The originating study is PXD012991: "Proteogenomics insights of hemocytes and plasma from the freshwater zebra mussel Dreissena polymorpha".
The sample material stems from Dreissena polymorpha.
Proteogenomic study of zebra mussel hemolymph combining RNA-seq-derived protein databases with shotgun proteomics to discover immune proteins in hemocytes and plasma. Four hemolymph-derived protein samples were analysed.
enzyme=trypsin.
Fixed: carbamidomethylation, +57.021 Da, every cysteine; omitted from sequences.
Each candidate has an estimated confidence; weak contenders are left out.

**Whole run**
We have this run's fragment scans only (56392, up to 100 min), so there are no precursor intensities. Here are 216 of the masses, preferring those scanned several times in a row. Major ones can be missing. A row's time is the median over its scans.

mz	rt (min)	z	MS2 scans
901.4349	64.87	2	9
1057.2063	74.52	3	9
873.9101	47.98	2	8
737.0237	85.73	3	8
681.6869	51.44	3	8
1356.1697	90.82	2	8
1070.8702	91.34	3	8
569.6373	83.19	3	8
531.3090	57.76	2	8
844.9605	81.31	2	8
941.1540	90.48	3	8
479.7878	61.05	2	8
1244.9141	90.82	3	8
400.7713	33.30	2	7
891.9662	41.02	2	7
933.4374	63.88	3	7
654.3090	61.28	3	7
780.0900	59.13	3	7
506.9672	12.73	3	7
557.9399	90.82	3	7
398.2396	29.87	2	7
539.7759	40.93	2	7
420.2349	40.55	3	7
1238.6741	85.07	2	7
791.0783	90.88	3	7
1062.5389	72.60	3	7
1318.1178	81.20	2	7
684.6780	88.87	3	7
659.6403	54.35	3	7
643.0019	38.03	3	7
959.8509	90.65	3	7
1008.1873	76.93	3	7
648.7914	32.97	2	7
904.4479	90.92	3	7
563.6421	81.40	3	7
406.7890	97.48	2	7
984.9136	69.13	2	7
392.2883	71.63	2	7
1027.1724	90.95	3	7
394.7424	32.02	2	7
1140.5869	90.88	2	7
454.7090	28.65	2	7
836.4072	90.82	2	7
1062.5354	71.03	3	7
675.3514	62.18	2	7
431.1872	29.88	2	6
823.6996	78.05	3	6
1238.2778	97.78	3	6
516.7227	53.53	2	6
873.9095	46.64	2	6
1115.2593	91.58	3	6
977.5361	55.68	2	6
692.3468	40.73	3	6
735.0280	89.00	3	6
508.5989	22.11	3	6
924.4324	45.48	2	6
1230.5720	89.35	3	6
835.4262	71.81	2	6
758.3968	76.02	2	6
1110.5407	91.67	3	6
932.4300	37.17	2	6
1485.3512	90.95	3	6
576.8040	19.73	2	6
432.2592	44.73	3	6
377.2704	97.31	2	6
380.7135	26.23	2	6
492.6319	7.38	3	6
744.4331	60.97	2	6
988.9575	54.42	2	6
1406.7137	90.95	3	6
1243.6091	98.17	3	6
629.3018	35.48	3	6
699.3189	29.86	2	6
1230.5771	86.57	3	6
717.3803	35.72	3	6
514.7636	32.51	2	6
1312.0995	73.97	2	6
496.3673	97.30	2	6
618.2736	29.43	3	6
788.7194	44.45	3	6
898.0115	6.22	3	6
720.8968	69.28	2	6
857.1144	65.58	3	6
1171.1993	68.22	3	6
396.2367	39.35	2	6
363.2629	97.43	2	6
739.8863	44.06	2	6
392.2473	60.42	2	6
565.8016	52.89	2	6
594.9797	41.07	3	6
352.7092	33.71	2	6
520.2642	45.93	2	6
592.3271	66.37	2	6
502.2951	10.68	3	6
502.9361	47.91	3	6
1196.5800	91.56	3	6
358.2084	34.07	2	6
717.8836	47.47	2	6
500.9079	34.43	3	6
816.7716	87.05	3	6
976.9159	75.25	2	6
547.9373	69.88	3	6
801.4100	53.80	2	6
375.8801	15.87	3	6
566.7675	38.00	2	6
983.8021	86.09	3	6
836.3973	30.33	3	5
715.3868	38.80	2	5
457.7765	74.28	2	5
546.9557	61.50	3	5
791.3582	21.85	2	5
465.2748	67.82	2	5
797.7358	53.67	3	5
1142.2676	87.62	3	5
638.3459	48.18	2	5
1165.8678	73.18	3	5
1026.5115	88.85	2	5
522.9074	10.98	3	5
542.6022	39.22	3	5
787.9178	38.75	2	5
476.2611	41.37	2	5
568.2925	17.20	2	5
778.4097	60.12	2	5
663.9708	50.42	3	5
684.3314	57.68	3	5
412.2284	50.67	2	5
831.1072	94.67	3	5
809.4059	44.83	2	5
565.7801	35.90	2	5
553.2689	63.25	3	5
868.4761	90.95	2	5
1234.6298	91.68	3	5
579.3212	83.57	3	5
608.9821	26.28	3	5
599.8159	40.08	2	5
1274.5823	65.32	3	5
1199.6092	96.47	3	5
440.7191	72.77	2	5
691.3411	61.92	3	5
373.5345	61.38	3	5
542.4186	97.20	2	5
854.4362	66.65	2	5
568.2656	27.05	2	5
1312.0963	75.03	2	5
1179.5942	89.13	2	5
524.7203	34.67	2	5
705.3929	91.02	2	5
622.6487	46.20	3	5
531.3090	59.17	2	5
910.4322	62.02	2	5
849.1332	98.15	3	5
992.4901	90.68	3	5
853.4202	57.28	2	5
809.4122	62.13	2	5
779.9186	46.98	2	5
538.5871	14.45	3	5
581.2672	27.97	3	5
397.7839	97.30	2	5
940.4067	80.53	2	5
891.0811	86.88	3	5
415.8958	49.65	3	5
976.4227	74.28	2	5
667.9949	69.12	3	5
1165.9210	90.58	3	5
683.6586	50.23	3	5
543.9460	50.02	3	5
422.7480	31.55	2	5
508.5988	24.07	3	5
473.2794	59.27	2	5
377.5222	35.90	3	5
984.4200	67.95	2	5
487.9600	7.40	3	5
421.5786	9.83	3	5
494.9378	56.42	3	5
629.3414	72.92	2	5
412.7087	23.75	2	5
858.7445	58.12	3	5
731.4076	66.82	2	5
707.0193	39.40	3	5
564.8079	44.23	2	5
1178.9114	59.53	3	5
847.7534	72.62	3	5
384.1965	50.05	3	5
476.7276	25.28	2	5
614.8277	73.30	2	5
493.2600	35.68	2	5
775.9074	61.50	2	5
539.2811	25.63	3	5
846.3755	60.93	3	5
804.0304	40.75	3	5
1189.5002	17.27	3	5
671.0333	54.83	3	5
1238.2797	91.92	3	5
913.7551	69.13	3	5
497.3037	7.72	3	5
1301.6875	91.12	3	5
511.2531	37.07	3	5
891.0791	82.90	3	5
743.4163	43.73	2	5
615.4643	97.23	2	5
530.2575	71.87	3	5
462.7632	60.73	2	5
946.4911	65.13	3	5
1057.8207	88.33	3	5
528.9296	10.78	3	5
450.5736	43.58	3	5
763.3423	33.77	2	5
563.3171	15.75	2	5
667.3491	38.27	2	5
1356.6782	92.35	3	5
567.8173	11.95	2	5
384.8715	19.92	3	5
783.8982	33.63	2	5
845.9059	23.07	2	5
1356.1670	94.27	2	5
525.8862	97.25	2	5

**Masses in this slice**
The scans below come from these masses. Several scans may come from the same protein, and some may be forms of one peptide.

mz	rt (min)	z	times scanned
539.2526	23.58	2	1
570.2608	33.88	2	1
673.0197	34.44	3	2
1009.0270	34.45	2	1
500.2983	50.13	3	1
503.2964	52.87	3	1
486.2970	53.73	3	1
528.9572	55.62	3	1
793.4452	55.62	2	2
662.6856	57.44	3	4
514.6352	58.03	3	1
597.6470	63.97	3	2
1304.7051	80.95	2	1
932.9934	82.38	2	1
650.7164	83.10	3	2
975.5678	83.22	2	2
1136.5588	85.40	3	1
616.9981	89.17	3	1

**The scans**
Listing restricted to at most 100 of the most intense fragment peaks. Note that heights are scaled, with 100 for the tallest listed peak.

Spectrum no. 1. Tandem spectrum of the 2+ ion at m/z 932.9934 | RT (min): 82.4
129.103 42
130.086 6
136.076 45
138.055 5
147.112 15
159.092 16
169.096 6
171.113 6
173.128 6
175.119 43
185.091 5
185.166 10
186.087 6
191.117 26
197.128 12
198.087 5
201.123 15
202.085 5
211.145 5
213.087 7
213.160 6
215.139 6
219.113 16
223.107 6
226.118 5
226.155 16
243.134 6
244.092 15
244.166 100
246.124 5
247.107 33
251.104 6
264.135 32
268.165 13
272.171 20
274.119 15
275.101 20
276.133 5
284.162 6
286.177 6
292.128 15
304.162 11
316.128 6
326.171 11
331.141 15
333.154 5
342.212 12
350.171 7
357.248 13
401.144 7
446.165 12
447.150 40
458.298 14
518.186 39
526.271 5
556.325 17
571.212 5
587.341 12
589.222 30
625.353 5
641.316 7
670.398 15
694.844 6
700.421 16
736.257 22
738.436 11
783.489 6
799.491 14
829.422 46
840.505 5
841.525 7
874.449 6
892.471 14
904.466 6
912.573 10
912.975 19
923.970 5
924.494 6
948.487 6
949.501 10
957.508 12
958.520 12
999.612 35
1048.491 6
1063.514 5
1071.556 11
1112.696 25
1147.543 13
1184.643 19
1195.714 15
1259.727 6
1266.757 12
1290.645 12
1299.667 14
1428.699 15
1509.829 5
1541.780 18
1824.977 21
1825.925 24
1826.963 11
Interpretation: QYGDAAM[Oxidation]LSLVLETLPK (confidence 99%)
Source protein: Band 7 domain-containing protein (DPMN_008457, A0A9D4RZP2)
Peak annotations: [(147.112, "y1"), (244.166, "y2"), (357.248, "y3"), (458.298, "y4"), (587.341, "y5"), (700.421, "y6"), (799.491, "y7"), (912.573, "y8"), (999.612, "y9"), (1112.696, "y10"), (1259.727, "y11"), (292.128, "b2"), (129.103, "y1-H2O"), (130.086, "y1-NH3"), (226.155, "y2-H2O"), (1266.757, "y12-CH4SO"), (274.119, "b2-H2O"), (275.101, "b2-NH3"), (331.141, "b3-H2O"), (446.165, "b4-H2O"), (447.150, "b4-NH3"), (518.186, "b5-NH3"), (589.222, "b6-NH3"), (736.257, "b7-NH3"), (1048.491, "b10-H2O"), (1147.543, "b11-H2O"), (264.135, "a2"), (923.970, "prec-H2O^2"), (173.128, "LS-CO internal"), (185.166, "LV-CO internal"), (197.128, "TL-H2O internal"), (201.123, "LS internal"), (211.145, "LP internal"), (213.160, "LV internal"), (215.139, "TL internal"), (243.134, "LE internal"), (244.092, "GDA internal"), (136.076, "Y immonium")]

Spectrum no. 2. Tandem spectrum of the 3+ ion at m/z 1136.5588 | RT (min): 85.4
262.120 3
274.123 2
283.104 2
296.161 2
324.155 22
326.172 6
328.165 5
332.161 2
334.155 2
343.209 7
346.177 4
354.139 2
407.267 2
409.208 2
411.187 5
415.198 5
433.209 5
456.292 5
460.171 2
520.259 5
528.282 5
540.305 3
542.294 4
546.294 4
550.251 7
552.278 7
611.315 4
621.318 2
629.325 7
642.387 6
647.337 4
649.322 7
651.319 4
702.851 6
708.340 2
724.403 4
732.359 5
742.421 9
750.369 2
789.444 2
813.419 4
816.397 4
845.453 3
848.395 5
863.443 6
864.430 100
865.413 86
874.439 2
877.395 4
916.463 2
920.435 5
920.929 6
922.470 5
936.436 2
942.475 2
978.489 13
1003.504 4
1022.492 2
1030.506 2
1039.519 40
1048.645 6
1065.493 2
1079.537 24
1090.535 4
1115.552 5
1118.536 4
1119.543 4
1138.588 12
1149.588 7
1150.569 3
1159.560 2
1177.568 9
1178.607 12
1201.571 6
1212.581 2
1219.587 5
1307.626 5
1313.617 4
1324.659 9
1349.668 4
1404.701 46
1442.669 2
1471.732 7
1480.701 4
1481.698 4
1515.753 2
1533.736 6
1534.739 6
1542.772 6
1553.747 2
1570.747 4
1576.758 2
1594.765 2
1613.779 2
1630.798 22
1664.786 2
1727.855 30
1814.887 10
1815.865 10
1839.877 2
Interpretation: SPFTLTINEDTFNISPPEPEVTLPSETFER (confidence 99%)
Source protein: Calcium uniporter protein (DPMN_035706, A0A9D4RN81)
Peak annotations: [(552.278, "y4"), (865.413, "y7"), (978.489, "y8"), (1079.537, "y9"), (1178.607, "y10"), (1404.701, "y12"), (702.851, "y12^2"), (1533.736, "y13"), (1630.798, "y14"), (1727.855, "y15"), (864.430, "y15^2"), (1814.887, "y16"), (332.161, "b3"), (433.209, "b4"), (546.294, "b5"), (647.337, "b6"), (1003.504, "b9"), (1118.536, "b10"), (1219.587, "b11"), (1480.701, "b13"), (1613.779, "y14-NH3"), (415.198, "b4-H2O"), (528.282, "b5-H2O"), (629.325, "b6-H2O"), (742.421, "b7-H2O"), (1201.571, "b11-H2O"), (1576.758, "b14-NH3"), (262.120, "FN internal"), (324.155, "PPE internal"), (326.172, "PEV internal"), (328.165, "PFT-H2O internal"), (346.177, "PFT internal"), (411.187, "SPPE internal"), (460.171, "NEDT internal"), (540.305, "PEVTL internal"), (550.251, "PPEPE internal"), (649.322, "PPEPEV internal"), (1119.543, "b10 isotope"), (1481.698, "b13 isotope"), (1534.739, "y13 isotope")]

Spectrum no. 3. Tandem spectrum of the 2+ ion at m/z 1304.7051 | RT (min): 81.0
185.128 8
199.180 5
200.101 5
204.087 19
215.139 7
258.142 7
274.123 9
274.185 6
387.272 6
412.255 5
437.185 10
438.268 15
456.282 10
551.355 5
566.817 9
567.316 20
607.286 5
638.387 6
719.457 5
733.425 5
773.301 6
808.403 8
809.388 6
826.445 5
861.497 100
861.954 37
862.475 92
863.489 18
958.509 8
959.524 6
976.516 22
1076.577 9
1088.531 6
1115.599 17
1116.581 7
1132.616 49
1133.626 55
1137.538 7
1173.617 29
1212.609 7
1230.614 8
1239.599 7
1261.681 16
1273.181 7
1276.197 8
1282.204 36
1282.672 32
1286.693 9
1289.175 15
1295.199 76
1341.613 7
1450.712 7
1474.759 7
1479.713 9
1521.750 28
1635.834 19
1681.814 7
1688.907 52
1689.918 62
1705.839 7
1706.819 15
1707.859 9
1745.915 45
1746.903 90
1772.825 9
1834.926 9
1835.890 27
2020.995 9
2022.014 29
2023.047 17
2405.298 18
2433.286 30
Interpretation: AILGTLSVEAIYQDRDQFAQLVR picked at isotope +2 (confidence 95%)
Source protein: Band 7 domain-containing protein (DPMN_008457, A0A9D4RZP2)
Peak annotations: [(274.185, "y2"), (387.272, "y3"), (733.425, "y6"), (861.497, "y7"), (976.516, "y8"), (1132.616, "y9"), (826.445, "y13^2"), (861.954, "y14^2"), (185.128, "b2"), (456.282, "b5"), (1474.759, "b14"), (1745.915, "b16"), (2020.995, "b18"), (958.509, "y8-H2O"), (1115.599, "y9-NH3"), (1230.614, "y10-NH3"), (1521.750, "y12-NH3"), (1705.839, "y14-NH3"), (1834.926, "y15-NH3"), (438.268, "b5-H2O"), (551.355, "b6-H2O"), (638.387, "b7-H2O"), (1295.199, "prec-NH3^2"), (412.255, "AQLV internal"), (1133.626, "y9 isotope"), (1746.903, "b16 isotope"), (2022.014, "b18 isotope")]

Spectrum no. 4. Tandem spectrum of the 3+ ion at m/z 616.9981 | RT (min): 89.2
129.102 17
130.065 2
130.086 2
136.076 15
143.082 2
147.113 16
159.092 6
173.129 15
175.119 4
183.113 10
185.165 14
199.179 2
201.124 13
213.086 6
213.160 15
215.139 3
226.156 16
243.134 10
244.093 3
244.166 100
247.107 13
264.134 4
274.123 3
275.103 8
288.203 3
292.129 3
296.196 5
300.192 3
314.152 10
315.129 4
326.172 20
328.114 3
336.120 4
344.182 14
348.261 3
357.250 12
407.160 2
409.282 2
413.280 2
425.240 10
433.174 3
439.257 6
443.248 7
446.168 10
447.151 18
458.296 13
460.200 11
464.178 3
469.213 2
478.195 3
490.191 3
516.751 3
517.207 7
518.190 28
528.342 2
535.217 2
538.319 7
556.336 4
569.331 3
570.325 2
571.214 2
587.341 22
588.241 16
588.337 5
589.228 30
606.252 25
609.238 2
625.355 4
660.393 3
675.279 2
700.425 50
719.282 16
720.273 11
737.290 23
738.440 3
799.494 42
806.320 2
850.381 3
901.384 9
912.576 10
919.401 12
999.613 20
Against scan 1, the neutral mass is about 16.00 Da lighter. The peaks in common include that scan's y2, y3, y4, y5, y6, y7, y8 and y9.
Interpretation: QYGDAAMLSLVLETLPK (confidence 99%)
Source protein: Band 7 domain-containing protein (DPMN_008457, A0A9D4RZP2)
Peak annotations: [(147.113, "y1"), (244.166, "y2"), (357.250, "y3"), (458.296, "y4"), (587.341, "y5"), (700.425, "y6"), (799.494, "y7"), (912.576, "y8"), (999.613, "y9"), (292.129, "b2"), (464.178, "b4"), (535.217, "b5"), (606.252, "b6"), (737.290, "b7"), (850.381, "b8"), (129.102, "y1-H2O"), (130.086, "y1-NH3"), (226.156, "y2-H2O"), (569.331, "y5-H2O"), (275.103, "b2-NH3"), (446.168, "b4-H2O"), (447.151, "b4-NH3"), (517.207, "b5-H2O"), (518.190, "b5-NH3"), (588.241, "b6-H2O"), (589.228, "b6-NH3"), (719.282, "b7-H2O"), (720.273, "b7-NH3"), (919.401, "b9-H2O"), (264.134, "a2"), (143.082, "AA internal"), (173.129, "LS-CO internal"), (183.113, "LS-H2O internal"), (185.165, "LV-CO internal"), (201.124, "LS internal"), (213.160, "LV internal"), (215.139, "TL internal"), (243.134, "LE internal"), (244.093, "GDA internal"), (274.123, "AAM internal"), (300.192, "SLV internal"), (315.129, "GDAA internal"), (326.172, "LET-H2O internal"), (336.120, "YGD internal"), (344.182, "LET internal"), (407.160, "YGDA internal"), (443.248, "VLET internal"), (136.076, "Y immonium")]

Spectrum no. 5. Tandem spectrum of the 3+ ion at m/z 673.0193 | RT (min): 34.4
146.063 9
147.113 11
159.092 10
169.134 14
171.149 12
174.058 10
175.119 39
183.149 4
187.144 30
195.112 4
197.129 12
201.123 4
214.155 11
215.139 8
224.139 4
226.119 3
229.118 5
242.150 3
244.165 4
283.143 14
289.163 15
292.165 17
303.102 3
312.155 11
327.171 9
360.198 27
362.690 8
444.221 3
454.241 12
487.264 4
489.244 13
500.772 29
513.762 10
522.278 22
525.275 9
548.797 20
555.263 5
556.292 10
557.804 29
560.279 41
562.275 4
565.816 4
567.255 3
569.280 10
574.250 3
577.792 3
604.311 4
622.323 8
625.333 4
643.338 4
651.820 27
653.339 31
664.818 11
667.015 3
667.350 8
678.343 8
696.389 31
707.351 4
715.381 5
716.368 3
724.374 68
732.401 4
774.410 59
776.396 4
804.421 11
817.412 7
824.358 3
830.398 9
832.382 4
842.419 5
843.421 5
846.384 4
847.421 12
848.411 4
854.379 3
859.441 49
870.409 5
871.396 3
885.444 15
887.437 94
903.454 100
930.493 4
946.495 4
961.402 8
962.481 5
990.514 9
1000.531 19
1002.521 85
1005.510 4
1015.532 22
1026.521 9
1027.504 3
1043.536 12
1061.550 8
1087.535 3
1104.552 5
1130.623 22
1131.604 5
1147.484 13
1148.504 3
Interpretation: RPAEAQAYKVETIAEGQR (confidence 99%)
Source protein: Band 7 domain-containing protein (DPMN_008457, A0A9D4RZP2)
Peak annotations: [(175.119, "y1"), (360.198, "y3"), (489.244, "y4"), (560.279, "y5"), (774.410, "y7"), (903.454, "y8"), (1002.521, "y9"), (1130.623, "y10"), (565.816, "y10^2"), (454.241, "b4"), (525.275, "b5"), (653.339, "b6"), (327.171, "b6^2"), (724.374, "b7"), (362.690, "b7^2"), (887.437, "b8"), (444.221, "b8^2"), (1015.532, "b9"), (557.804, "b10^2"), (622.323, "b11^2"), (885.444, "y8-H2O"), (707.351, "b7-NH3"), (870.409, "b8-NH3"), (548.797, "b10-H2O^2"), (859.441, "a8"), (667.015, "prec-H2O^3"), (667.350, "prec-NH3^3"), (187.144, "TI-CO internal"), (197.129, "TI-H2O internal"), (201.123, "VE-CO internal"), (215.139, "TI internal"), (229.118, "VE internal"), (292.165, "YK internal")]

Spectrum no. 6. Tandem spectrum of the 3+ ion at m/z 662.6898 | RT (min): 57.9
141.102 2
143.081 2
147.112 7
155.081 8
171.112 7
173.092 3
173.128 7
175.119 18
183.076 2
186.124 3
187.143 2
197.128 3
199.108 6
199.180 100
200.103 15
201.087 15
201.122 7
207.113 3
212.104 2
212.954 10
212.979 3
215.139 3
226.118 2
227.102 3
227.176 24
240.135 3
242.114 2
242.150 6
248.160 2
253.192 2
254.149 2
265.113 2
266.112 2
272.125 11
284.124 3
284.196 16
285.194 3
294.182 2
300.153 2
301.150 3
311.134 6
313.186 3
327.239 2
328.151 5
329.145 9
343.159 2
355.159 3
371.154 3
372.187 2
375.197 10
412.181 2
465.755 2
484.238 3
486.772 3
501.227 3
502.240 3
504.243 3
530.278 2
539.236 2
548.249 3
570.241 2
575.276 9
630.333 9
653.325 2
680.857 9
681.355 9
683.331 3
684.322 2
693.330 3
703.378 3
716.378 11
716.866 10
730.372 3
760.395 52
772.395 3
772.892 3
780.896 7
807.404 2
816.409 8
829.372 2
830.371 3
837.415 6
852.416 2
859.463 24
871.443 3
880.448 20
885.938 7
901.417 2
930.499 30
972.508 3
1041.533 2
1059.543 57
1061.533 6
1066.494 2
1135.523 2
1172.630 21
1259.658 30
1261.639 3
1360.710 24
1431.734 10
Interpretation: LIGAAEATSIEAVGKAEAER (confidence 99%)
Source protein: Band 7 domain-containing protein (DPMN_008457, A0A9D4RZP2)
Peak annotations: [(175.119, "y1"), (375.197, "y3"), (504.243, "y4"), (575.276, "y5"), (703.378, "y6"), (760.395, "y7"), (859.463, "y8"), (930.499, "y9"), (465.755, "y9^2"), (1059.543, "y10"), (530.278, "y10^2"), (1172.630, "y11"), (1259.658, "y12"), (630.333, "y12^2"), (1360.710, "y13"), (680.857, "y13^2"), (1431.734, "y14"), (716.378, "y14^2"), (780.896, "y15^2"), (816.409, "y16^2"), (880.448, "y18^2"), (227.176, "b2"), (284.196, "b3"), (372.187, "y7-NH3^2"), (1041.533, "y10-H2O"), (772.395, "y15-NH3^2"), (807.404, "y16-H2O^2"), (871.443, "y18-H2O^2"), (199.180, "a2"), (143.081, "AA internal"), (155.081, "AT-H2O internal"), (171.112, "IG internal"), (173.092, "AT internal"), (173.128, "SI-CO internal"), (183.076, "AE-H2O internal"), (186.124, "GK internal"), (200.103, "GAA internal"), (201.087, "AE internal"), (201.122, "SI internal"), (242.150, "IGA internal"), (272.125, "AAE internal"), (285.194, "VGK internal"), (300.153, "EAV internal"), (313.186, "IGAA internal"), (329.145, "GAAE internal"), (343.159, "AAEA internal"), (681.355, "y13^2 isotope"), (772.892, "y15-NH3^2 isotope")]

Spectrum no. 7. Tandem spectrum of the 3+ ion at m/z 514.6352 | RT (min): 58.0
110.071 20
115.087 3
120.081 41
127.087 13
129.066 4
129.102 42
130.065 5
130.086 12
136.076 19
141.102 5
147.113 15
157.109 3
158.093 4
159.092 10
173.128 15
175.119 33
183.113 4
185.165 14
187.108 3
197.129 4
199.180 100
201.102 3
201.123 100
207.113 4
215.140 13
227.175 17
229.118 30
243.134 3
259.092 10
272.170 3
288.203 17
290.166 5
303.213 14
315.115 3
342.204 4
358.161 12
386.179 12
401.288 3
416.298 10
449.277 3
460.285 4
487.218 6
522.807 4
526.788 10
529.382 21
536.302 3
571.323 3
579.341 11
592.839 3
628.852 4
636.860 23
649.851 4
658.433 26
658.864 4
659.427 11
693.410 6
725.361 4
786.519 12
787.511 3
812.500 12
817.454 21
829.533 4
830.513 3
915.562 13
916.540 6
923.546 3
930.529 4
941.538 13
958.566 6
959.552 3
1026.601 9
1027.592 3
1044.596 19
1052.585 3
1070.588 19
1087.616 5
Interpretation: no reliable match

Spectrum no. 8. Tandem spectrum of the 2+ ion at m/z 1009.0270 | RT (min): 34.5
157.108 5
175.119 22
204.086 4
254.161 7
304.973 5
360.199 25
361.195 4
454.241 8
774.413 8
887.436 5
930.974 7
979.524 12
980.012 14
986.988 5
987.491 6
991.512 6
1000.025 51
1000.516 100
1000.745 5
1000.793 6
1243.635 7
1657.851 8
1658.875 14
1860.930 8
The same neutral mass as scan 5, at another charge and at about the same time. Recurring here: scan 5's b4, b8, y1, y3 and y7.
Interpretation: RPAEAQAYKVETIAEGQR (confidence 90%)
Source protein: Band 7 domain-containing protein (DPMN_008457, A0A9D4RZP2)
Peak annotations: [(175.119, "y1"), (360.199, "y3"), (774.413, "y7"), (1860.930, "y17"), (930.974, "y17^2"), (254.161, "b2"), (454.241, "b4"), (887.436, "b8"), (1243.635, "b11"), (1657.851, "b15"), (157.108, "y1-H2O"), (1000.025, "prec-H2O^2"), (1000.516, "prec-NH3^2")]

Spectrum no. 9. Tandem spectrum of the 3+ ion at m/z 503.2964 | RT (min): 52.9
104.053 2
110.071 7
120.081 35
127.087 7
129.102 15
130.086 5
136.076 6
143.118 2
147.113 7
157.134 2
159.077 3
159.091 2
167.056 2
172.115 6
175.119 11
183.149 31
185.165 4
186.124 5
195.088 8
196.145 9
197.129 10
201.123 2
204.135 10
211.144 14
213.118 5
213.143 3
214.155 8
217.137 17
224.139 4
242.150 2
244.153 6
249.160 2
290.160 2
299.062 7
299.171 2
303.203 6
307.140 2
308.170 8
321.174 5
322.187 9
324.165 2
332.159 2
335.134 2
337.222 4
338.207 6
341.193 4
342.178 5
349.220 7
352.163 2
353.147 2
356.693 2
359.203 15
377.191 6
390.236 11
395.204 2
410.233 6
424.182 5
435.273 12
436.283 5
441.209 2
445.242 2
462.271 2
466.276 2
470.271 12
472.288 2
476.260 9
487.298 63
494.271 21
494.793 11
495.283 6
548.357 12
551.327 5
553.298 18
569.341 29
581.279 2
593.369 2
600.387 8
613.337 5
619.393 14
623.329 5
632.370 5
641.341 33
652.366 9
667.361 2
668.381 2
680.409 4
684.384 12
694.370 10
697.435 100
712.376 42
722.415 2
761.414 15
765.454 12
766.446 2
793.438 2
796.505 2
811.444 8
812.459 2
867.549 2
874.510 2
Interpretation: HGLSVFAVPLPSRK (confidence 99%)
Source protein: Calcium uniporter protein (DPMN_035706, A0A9D4RN81)
Peak annotations: [(147.113, "y1"), (487.298, "y4"), (244.153, "y4^2"), (600.387, "y5"), (697.435, "y6"), (349.220, "y6^2"), (796.505, "y7"), (867.549, "y8"), (195.088, "b2"), (308.170, "b3"), (395.204, "b4"), (494.271, "b5"), (641.341, "b6"), (321.174, "b6^2"), (712.376, "b7"), (356.693, "b7^2"), (811.444, "b8"), (129.102, "y1-H2O"), (130.086, "y1-NH3"), (470.271, "y4-NH3"), (680.409, "y6-NH3"), (290.160, "b3-H2O"), (377.191, "b4-H2O"), (476.260, "b5-H2O"), (623.329, "b6-H2O"), (694.370, "b7-H2O"), (793.438, "b8-H2O"), (466.276, "a5"), (684.384, "a7"), (183.149, "PL-CO internal"), (197.129, "VP internal"), (201.123, "LS internal"), (211.144, "PL internal"), (341.193, "PSR internal"), (551.327, "PLPSR internal"), (110.071, "H immonium"), (120.081, "F immonium")]
Looks chimeric with: QLLVYSVGK, 2+, precursor 503.80. Ions: y2 204.135, b2 242.150, y3 303.203, y4 390.236, y5 553.298, y6 652.366, y7 765.454

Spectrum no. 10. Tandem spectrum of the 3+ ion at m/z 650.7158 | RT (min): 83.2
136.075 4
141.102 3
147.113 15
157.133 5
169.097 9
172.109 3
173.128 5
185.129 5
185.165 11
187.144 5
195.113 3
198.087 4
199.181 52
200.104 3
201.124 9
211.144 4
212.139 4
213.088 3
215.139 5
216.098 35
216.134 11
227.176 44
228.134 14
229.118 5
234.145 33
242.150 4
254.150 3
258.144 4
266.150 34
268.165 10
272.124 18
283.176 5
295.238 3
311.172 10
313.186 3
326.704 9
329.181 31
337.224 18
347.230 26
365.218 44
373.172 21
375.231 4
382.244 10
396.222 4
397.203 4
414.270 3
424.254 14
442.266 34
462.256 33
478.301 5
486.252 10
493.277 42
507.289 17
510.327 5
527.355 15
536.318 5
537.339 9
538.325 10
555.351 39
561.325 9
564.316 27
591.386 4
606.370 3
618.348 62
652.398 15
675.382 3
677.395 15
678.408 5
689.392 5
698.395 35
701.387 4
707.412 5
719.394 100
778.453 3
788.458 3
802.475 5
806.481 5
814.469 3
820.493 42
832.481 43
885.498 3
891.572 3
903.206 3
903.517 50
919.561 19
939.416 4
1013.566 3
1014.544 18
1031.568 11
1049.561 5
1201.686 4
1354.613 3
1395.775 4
Interpretation: LLSQLPPAVQALTGVDLSK (confidence 99%)
Source protein: Band 7 domain-containing protein (DPMN_008457, A0A9D4RZP2)
Peak annotations: [(147.113, "y1"), (234.145, "y2"), (347.230, "y3"), (462.256, "y4"), (561.325, "y5"), (618.348, "y6"), (719.394, "y7"), (832.481, "y8"), (903.517, "y9"), (1031.568, "y10"), (1201.686, "y12"), (1395.775, "y14"), (698.395, "y14^2"), (227.176, "b2"), (442.266, "b4"), (555.351, "b5"), (652.398, "b6"), (820.493, "b8"), (919.561, "b9"), (216.134, "y2-H2O"), (701.387, "y7-H2O"), (814.469, "y8-H2O"), (885.498, "y9-H2O"), (1013.566, "y10-H2O"), (1014.544, "y10-NH3"), (507.289, "y10-H2O^2"), (689.392, "y14-H2O^2"), (424.254, "b4-H2O"), (537.339, "b5-H2O"), (538.325, "b5-NH3"), (802.475, "b8-H2O"), (199.181, "a2"), (414.270, "a4"), (527.355, "a5"), (891.572, "a9"), (141.102, "PA-CO internal"), (157.133, "AL-CO internal"), (169.097, "PA internal"), (172.109, "QA-CO internal"), (173.128, "LS-CO internal"), (185.129, "AL internal"), (187.144, "LT-CO internal"), (195.113, "PP internal"), (198.087, "SQ-H2O internal"), (200.104, "QA internal"), (201.124, "LS internal"), (211.144, "LP internal"), (215.139, "LT internal"), (216.098, "SQ internal"), (228.134, "VQ internal"), (229.118, "DL internal"), (242.150, "QL internal"), (258.144, "TGV internal"), (266.150, "PPA internal"), (268.165, "PAV internal"), (272.124, "GVD internal"), (311.172, "LSQ-H2O internal"), (313.186, "QAL internal"), (329.181, "LSQ internal"), (365.218, "PPAV internal"), (373.172, "TGVD internal"), (396.222, "PAVQ internal"), (493.277, "PPAVQ internal"), (564.316, "PPAVQA internal")]

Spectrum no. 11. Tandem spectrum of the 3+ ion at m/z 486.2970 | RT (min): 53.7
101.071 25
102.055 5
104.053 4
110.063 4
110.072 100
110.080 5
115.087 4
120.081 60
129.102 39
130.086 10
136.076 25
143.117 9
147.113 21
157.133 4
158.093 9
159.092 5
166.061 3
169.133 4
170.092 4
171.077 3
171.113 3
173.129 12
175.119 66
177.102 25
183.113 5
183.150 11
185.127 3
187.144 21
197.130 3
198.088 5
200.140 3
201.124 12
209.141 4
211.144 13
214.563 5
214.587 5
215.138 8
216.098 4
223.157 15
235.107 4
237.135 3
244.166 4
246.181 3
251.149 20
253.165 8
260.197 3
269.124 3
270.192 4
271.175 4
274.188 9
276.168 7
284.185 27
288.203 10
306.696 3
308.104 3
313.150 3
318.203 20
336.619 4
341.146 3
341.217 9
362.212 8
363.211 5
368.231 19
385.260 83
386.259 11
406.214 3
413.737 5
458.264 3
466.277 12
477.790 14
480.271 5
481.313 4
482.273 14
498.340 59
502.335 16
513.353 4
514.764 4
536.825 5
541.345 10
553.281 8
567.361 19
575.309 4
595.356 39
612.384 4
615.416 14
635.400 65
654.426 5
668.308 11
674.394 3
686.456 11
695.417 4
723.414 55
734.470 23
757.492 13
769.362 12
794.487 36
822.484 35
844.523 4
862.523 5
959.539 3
Interpretation: LRDPLQVHLPIR (confidence 99%)
Source protein: Calcium uniporter protein (DPMN_035706, A0A9D4RN81)
Peak annotations: [(175.119, "y1"), (288.203, "y2"), (385.260, "y3"), (498.340, "y4"), (635.400, "y5"), (318.203, "y5^2"), (734.470, "y6"), (862.523, "y7"), (270.192, "b2"), (482.273, "b4"), (595.356, "b5"), (723.414, "b6"), (362.212, "b6^2"), (822.484, "b7"), (959.539, "b8"), (480.271, "b8^2"), (158.093, "y1-NH3"), (271.175, "y2-NH3"), (368.231, "y3-NH3"), (481.313, "y4-NH3"), (253.165, "b2-NH3"), (567.361, "a5"), (695.417, "a6"), (794.487, "a7"), (183.150, "PL-CO internal"), (209.141, "VH-CO internal"), (211.144, "PL internal"), (223.157, "HL-CO internal"), (237.135, "VH internal"), (251.149, "HL internal"), (341.217, "LQV internal"), (101.071, "Q immonium"), (110.072, "H immonium")]
Looks chimeric with: QSAALTLLR, 2+, precursor 486.80. Ions: b2 216.098, y4 502.335, y5 615.416, y6 686.456, y7 757.492, y8 844.523

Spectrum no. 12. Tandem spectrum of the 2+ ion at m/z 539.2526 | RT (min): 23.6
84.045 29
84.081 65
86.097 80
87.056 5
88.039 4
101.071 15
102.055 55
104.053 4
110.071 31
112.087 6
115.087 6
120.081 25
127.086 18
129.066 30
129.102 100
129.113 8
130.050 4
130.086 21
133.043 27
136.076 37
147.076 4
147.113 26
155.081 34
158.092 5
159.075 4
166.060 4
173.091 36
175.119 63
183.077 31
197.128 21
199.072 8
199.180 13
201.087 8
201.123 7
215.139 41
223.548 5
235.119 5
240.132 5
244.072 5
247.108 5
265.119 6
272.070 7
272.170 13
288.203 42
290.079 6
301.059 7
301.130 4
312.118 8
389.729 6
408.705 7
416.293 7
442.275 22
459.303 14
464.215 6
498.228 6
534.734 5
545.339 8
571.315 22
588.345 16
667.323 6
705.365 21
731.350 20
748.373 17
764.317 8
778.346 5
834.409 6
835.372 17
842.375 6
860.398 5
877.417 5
Interpretation: EAECEK[Carbamyl]LR (confidence 90%)
Source protein: Band 7 domain-containing protein (DPMN_008457, A0A9D4RZP2)
Peak annotations: [(175.119, "y1"), (288.203, "y2"), (459.303, "y3"), (588.345, "y4"), (748.373, "y5"), (877.417, "y6"), (201.087, "b2"), (158.092, "y1-NH3"), (442.275, "y3-NH3"), (571.315, "y4-NH3"), (731.350, "y5-NH3"), (860.398, "y6-NH3"), (183.077, "b2-H2O"), (312.118, "b3-H2O"), (102.055, "a1"), (173.091, "a2"), (84.045, "E-H2O immonium"), (86.097, "L/I immonium"), (112.087, "R-NH3 immonium"), (129.113, "R immonium"), (133.043, "C(cam) immonium")]

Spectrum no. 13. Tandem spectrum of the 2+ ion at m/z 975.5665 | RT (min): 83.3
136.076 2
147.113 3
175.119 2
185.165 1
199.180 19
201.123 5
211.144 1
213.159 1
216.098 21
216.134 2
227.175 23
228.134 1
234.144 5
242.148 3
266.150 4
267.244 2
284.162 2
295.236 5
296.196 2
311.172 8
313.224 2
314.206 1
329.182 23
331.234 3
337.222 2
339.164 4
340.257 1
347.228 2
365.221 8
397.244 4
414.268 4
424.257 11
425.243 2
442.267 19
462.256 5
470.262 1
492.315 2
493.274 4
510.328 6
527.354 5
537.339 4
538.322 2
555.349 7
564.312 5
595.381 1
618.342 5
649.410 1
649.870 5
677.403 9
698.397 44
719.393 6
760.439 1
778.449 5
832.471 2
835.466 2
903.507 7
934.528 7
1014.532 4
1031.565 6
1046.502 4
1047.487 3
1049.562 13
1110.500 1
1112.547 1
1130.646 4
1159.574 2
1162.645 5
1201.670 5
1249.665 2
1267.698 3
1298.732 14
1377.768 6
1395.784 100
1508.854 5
The same neutral mass as scan 10, at another charge and at about the same time. The peaks in common include scan 10's y6, y7, y8, y9, y10, y12, y14 and y14^2.
Interpretation: LLSQLPPAVQALTGVDLSK (confidence 99%)
Source protein: Band 7 domain-containing protein (DPMN_008457, A0A9D4RZP2)
Peak annotations: [(147.113, "y1"), (234.144, "y2"), (347.228, "y3"), (462.256, "y4"), (618.342, "y6"), (719.393, "y7"), (832.471, "y8"), (903.507, "y9"), (1031.565, "y10"), (1130.646, "y11"), (1201.670, "y12"), (1298.732, "y13"), (649.870, "y13^2"), (1395.784, "y14"), (698.397, "y14^2"), (1508.854, "y15"), (227.175, "b2"), (314.206, "b3"), (442.267, "b4"), (555.349, "b5"), (216.134, "y2-H2O"), (1014.532, "y10-NH3"), (1377.768, "y14-H2O"), (296.196, "b3-H2O"), (424.257, "b4-H2O"), (425.243, "b4-NH3"), (537.339, "b5-H2O"), (538.322, "b5-NH3"), (199.180, "a2"), (414.268, "a4"), (527.354, "a5"), (201.123, "LS internal"), (211.144, "LP internal"), (216.098, "SQ internal"), (228.134, "VQ internal"), (242.148, "QL internal"), (266.150, "PPA internal"), (311.172, "LSQ-H2O internal"), (329.182, "LSQ internal"), (365.221, "PPAV internal"), (493.274, "PPAVQ internal"), (564.312, "PPAVQA internal")]

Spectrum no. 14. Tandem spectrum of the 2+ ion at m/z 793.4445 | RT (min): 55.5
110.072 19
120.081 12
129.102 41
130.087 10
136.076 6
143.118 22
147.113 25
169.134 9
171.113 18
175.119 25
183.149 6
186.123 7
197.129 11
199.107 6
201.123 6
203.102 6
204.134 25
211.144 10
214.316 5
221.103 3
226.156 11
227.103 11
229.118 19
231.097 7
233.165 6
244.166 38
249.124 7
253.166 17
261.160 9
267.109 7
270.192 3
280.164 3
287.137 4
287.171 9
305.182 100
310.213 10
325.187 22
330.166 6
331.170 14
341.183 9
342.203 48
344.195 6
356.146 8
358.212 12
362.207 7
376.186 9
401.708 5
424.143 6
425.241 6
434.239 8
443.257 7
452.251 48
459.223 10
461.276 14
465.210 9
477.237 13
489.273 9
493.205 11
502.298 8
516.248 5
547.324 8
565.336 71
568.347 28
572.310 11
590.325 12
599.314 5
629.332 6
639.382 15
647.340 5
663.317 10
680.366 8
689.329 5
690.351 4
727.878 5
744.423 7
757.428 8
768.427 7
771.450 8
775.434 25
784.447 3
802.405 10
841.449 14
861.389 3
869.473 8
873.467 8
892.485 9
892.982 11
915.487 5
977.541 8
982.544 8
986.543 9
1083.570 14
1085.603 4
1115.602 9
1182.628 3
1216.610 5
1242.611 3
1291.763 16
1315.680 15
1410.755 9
Interpretation: IRAEEIEIEVVER picked at isotope +1 (confidence 80%); or another sequence or form (confidence 20%)
Source protein: Band 7 domain-containing protein (DPMN_008457, A0A9D4RZP2), if the peptide is right
Peak annotations: [(175.119, "y1"), (502.298, "y4"), (744.423, "y6"), (873.467, "y7"), (986.543, "y8"), (1115.602, "y9"), (1315.680, "y11"), (270.192, "b2"), (599.314, "b5"), (841.449, "b7"), (1083.570, "b9"), (1182.628, "b10"), (1410.755, "b12"), (287.137, "y2-NH3"), (727.878, "y12-NH3^2"), (253.166, "b2-NH3")]

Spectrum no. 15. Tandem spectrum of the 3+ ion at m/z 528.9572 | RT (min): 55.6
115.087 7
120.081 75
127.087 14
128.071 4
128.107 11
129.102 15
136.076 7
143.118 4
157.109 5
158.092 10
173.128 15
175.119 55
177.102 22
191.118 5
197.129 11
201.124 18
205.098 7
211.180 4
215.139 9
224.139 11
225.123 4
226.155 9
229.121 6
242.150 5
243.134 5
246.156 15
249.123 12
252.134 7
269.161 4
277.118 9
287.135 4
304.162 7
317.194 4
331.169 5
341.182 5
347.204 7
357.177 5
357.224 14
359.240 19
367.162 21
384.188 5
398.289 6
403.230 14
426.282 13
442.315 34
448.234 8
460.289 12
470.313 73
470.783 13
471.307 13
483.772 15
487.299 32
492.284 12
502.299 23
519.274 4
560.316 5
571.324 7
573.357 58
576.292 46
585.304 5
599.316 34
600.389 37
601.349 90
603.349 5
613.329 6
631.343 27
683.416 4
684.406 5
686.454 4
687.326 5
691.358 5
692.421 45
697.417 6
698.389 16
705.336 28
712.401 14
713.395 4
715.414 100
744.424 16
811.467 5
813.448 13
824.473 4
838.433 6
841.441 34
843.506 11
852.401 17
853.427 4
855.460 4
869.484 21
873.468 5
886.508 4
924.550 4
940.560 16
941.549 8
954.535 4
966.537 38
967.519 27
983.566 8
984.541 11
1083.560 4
Interpretation: IRAEEIEIEVVER (confidence 99%)
Source protein: Band 7 domain-containing protein (DPMN_008457, A0A9D4RZP2)
Peak annotations: [(175.119, "y1"), (304.162, "y2"), (403.230, "y3"), (502.299, "y4"), (631.343, "y5"), (744.424, "y6"), (873.468, "y7"), (599.316, "b5"), (712.401, "b6"), (841.441, "b7"), (1083.560, "b9"), (157.109, "y1-H2O"), (158.092, "y1-NH3"), (287.135, "y2-NH3"), (613.329, "y5-H2O"), (855.460, "y7-H2O"), (127.087, "b2-NH3^2"), (571.324, "a5"), (684.406, "a6"), (813.448, "a7")]

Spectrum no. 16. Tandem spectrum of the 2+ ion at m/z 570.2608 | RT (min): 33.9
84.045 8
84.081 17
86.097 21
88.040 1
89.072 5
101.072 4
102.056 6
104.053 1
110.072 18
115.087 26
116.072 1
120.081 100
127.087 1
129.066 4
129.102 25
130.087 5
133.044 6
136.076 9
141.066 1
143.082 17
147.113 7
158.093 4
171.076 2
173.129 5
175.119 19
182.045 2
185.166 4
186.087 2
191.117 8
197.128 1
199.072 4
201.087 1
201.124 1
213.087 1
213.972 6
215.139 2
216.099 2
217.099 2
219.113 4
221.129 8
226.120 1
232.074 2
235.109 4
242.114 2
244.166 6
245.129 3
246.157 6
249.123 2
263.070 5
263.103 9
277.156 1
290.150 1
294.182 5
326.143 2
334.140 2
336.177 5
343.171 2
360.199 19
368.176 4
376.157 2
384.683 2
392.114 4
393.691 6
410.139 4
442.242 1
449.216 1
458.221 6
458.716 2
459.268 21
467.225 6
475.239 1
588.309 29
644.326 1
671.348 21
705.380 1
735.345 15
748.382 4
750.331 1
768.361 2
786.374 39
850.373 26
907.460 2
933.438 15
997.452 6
Interpretation: AAFDM[Oxidation]EVNAR (confidence 99%)
Source protein: Band 7 domain-containing protein (DPMN_008457, A0A9D4RZP2)
Peak annotations: [(175.119, "y1"), (246.157, "y2"), (360.199, "y3"), (459.268, "y4"), (588.309, "y5"), (735.345, "y6"), (368.176, "y6^2"), (850.373, "y7"), (143.082, "b2"), (290.150, "b3"), (158.093, "y1-NH3"), (343.171, "y3-NH3"), (442.242, "y4-NH3"), (671.348, "y6-CH4SO"), (336.177, "y6-CH4SO^2"), (786.374, "y7-CH4SO"), (933.438, "y8-CH4SO"), (115.087, "a2"), (186.087, "NA internal"), (191.117, "AF-CO internal"), (219.113, "AF internal"), (235.109, "FD-CO internal"), (263.070, "DM[Oxidation] internal"), (263.103, "FD internal"), (334.140, "AFD internal"), (392.114, "DM[Oxidation]E internal"), (410.139, "FDM[Oxidation] internal"), (84.045, "E-H2O immonium"), (88.040, "D immonium"), (102.056, "E immonium"), (104.053, "M immonium"), (120.081, "F immonium")]

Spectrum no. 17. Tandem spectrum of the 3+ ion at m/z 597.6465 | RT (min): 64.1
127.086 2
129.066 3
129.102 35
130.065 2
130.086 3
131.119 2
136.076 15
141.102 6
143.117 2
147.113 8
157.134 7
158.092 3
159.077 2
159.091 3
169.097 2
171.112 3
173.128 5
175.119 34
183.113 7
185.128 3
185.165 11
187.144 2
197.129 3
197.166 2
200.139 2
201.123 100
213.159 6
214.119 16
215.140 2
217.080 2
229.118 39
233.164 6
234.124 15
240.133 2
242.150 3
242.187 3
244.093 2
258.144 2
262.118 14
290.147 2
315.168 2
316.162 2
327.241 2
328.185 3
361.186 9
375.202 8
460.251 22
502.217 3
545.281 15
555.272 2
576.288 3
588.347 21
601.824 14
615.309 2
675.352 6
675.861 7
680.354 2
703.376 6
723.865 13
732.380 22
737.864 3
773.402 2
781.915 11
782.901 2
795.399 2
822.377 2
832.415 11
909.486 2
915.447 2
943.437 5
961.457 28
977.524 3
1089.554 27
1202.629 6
Interpretation: DLVNFIKEEDKGIDR (confidence 99%)
Source protein: Calcium uniporter protein (DPMN_035706, A0A9D4RN81)
Peak annotations: [(175.119, "y1"), (290.147, "y2"), (460.251, "y4"), (588.347, "y5"), (703.376, "y6"), (832.415, "y7"), (961.457, "y8"), (1089.554, "y9"), (545.281, "y9^2"), (1202.629, "y10"), (601.824, "y10^2"), (675.352, "y11^2"), (732.380, "y12^2"), (781.915, "y13^2"), (229.118, "b2"), (328.185, "b3"), (158.092, "y1-NH3"), (943.437, "y8-H2O"), (723.865, "y12-NH3^2"), (773.402, "y13-NH3^2"), (201.123, "a2"), (143.117, "GI-CO internal"), (171.112, "GI internal"), (185.165, "LV-CO internal"), (213.159, "LV internal"), (214.119, "VN internal"), (234.124, "NF-CO internal"), (240.133, "KE-H2O internal"), (242.187, "IK internal"), (258.144, "KE internal"), (262.118, "NF internal"), (361.186, "VNF internal"), (375.202, "NFI internal"), (502.217, "KEED internal")]

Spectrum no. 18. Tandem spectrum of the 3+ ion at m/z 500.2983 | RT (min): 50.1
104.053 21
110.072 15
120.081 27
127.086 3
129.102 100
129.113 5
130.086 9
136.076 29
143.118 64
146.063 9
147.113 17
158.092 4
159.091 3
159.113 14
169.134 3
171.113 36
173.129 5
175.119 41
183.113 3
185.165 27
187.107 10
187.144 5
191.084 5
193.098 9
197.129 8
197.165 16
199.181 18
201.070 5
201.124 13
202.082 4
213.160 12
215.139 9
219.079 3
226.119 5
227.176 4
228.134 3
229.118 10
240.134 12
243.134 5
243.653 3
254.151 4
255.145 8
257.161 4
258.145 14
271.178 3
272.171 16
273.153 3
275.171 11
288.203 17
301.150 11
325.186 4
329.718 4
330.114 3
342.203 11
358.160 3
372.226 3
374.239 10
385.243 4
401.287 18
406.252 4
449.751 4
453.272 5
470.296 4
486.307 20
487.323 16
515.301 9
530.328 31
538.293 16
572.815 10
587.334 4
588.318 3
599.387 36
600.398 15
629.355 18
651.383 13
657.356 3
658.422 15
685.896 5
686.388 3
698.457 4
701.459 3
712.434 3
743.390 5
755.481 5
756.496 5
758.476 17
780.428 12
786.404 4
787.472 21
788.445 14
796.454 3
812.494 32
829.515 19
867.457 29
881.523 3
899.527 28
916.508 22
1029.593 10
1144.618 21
Interpretation: KLIDIEEKEILR (confidence 99%)
Source protein: Band 7 domain-containing protein (DPMN_008457, A0A9D4RZP2)
Peak annotations: [(175.119, "y1"), (288.203, "y2"), (401.287, "y3"), (530.328, "y4"), (658.422, "y5"), (329.718, "y5^2"), (787.472, "y6"), (916.508, "y7"), (1029.593, "y8"), (515.301, "y8^2"), (1144.618, "y9"), (572.815, "y9^2"), (629.355, "y10^2"), (685.896, "y11^2"), (470.296, "b4"), (158.092, "y1-NH3"), (271.178, "y2-NH3"), (449.751, "y7-H2O^2"), (169.134, "b3-H2O^2"), (453.272, "b4-NH3"), (342.203, "LID internal"), (358.160, "DIE internal"), (129.113, "R immonium")]

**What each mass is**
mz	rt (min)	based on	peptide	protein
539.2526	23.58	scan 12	EAECEK[Carbamyl]LR	Band 7 domain-containing protein (A0A9D4RZP2)
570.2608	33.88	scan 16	AAFDM[Oxidation]EVNAR	Band 7 domain-containing protein (A0A9D4RZP2)
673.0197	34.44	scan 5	RPAEAQAYKVETIAEGQR	Band 7 domain-containing protein (A0A9D4RZP2)
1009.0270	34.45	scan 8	RPAEAQAYKVETIAEGQR	Band 7 domain-containing protein (A0A9D4RZP2)
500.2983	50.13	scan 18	KLIDIEEKEILR	Band 7 domain-containing protein (A0A9D4RZP2)
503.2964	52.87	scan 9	HGLSVFAVPLPSRK	Calcium uniporter protein (A0A9D4RN81)
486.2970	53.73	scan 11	LRDPLQVHLPIR	Calcium uniporter protein (A0A9D4RN81)
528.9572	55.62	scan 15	IRAEEIEIEVVER	Band 7 domain-containing protein (A0A9D4RZP2)
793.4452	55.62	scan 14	IRAEEIEIEVVER picked at isotope +1 (uncertain)	Band 7 domain-containing protein (A0A9D4RZP2), if the peptide is right
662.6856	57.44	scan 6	LIGAAEATSIEAVGKAEAER	Band 7 domain-containing protein (A0A9D4RZP2)
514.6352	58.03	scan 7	unknown	-
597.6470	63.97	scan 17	DLVNFIKEEDKGIDR	Calcium uniporter protein (A0A9D4RN81)
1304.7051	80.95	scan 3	AILGTLSVEAIYQDRDQFAQLVR picked at isotope +2	Band 7 domain-containing protein (A0A9D4RZP2)
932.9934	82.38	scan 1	QYGDAAM[Oxidation]LSLVLETLPK	Band 7 domain-containing protein (A0A9D4RZP2)
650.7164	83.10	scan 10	LLSQLPPAVQALTGVDLSK	Band 7 domain-containing protein (A0A9D4RZP2)
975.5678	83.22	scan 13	LLSQLPPAVQALTGVDLSK	Band 7 domain-containing protein (A0A9D4RZP2)
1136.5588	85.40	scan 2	SPFTLTINEDTFNISPPEPEVTLPSETFER	Calcium uniporter protein (A0A9D4RN81)
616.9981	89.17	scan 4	QYGDAAMLSLVLETLPK	Band 7 domain-containing protein (A0A9D4RZP2)

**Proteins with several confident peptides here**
- Scans 1, 3, 4, 5, 6, 8, 10, 12, 13, 15, 16 and 18: 9 peptides of Band 7 domain-containing protein (DPMN_008457, A0A9D4RZP2). These scans cover residues 113-135, 194-201, 224-233, 252-264, 266-277, 288-305, 321-340, 350-366 and 396-414 of its 425 residues. Scan 14 may belong here too.
- Scans 2, 9, 11 and 17: 4 peptides of Calcium uniporter protein (DPMN_035706, A0A9D4RN81). These scans cover residues 63-76, 92-106, 129-158 and 317-328 of its 330 residues.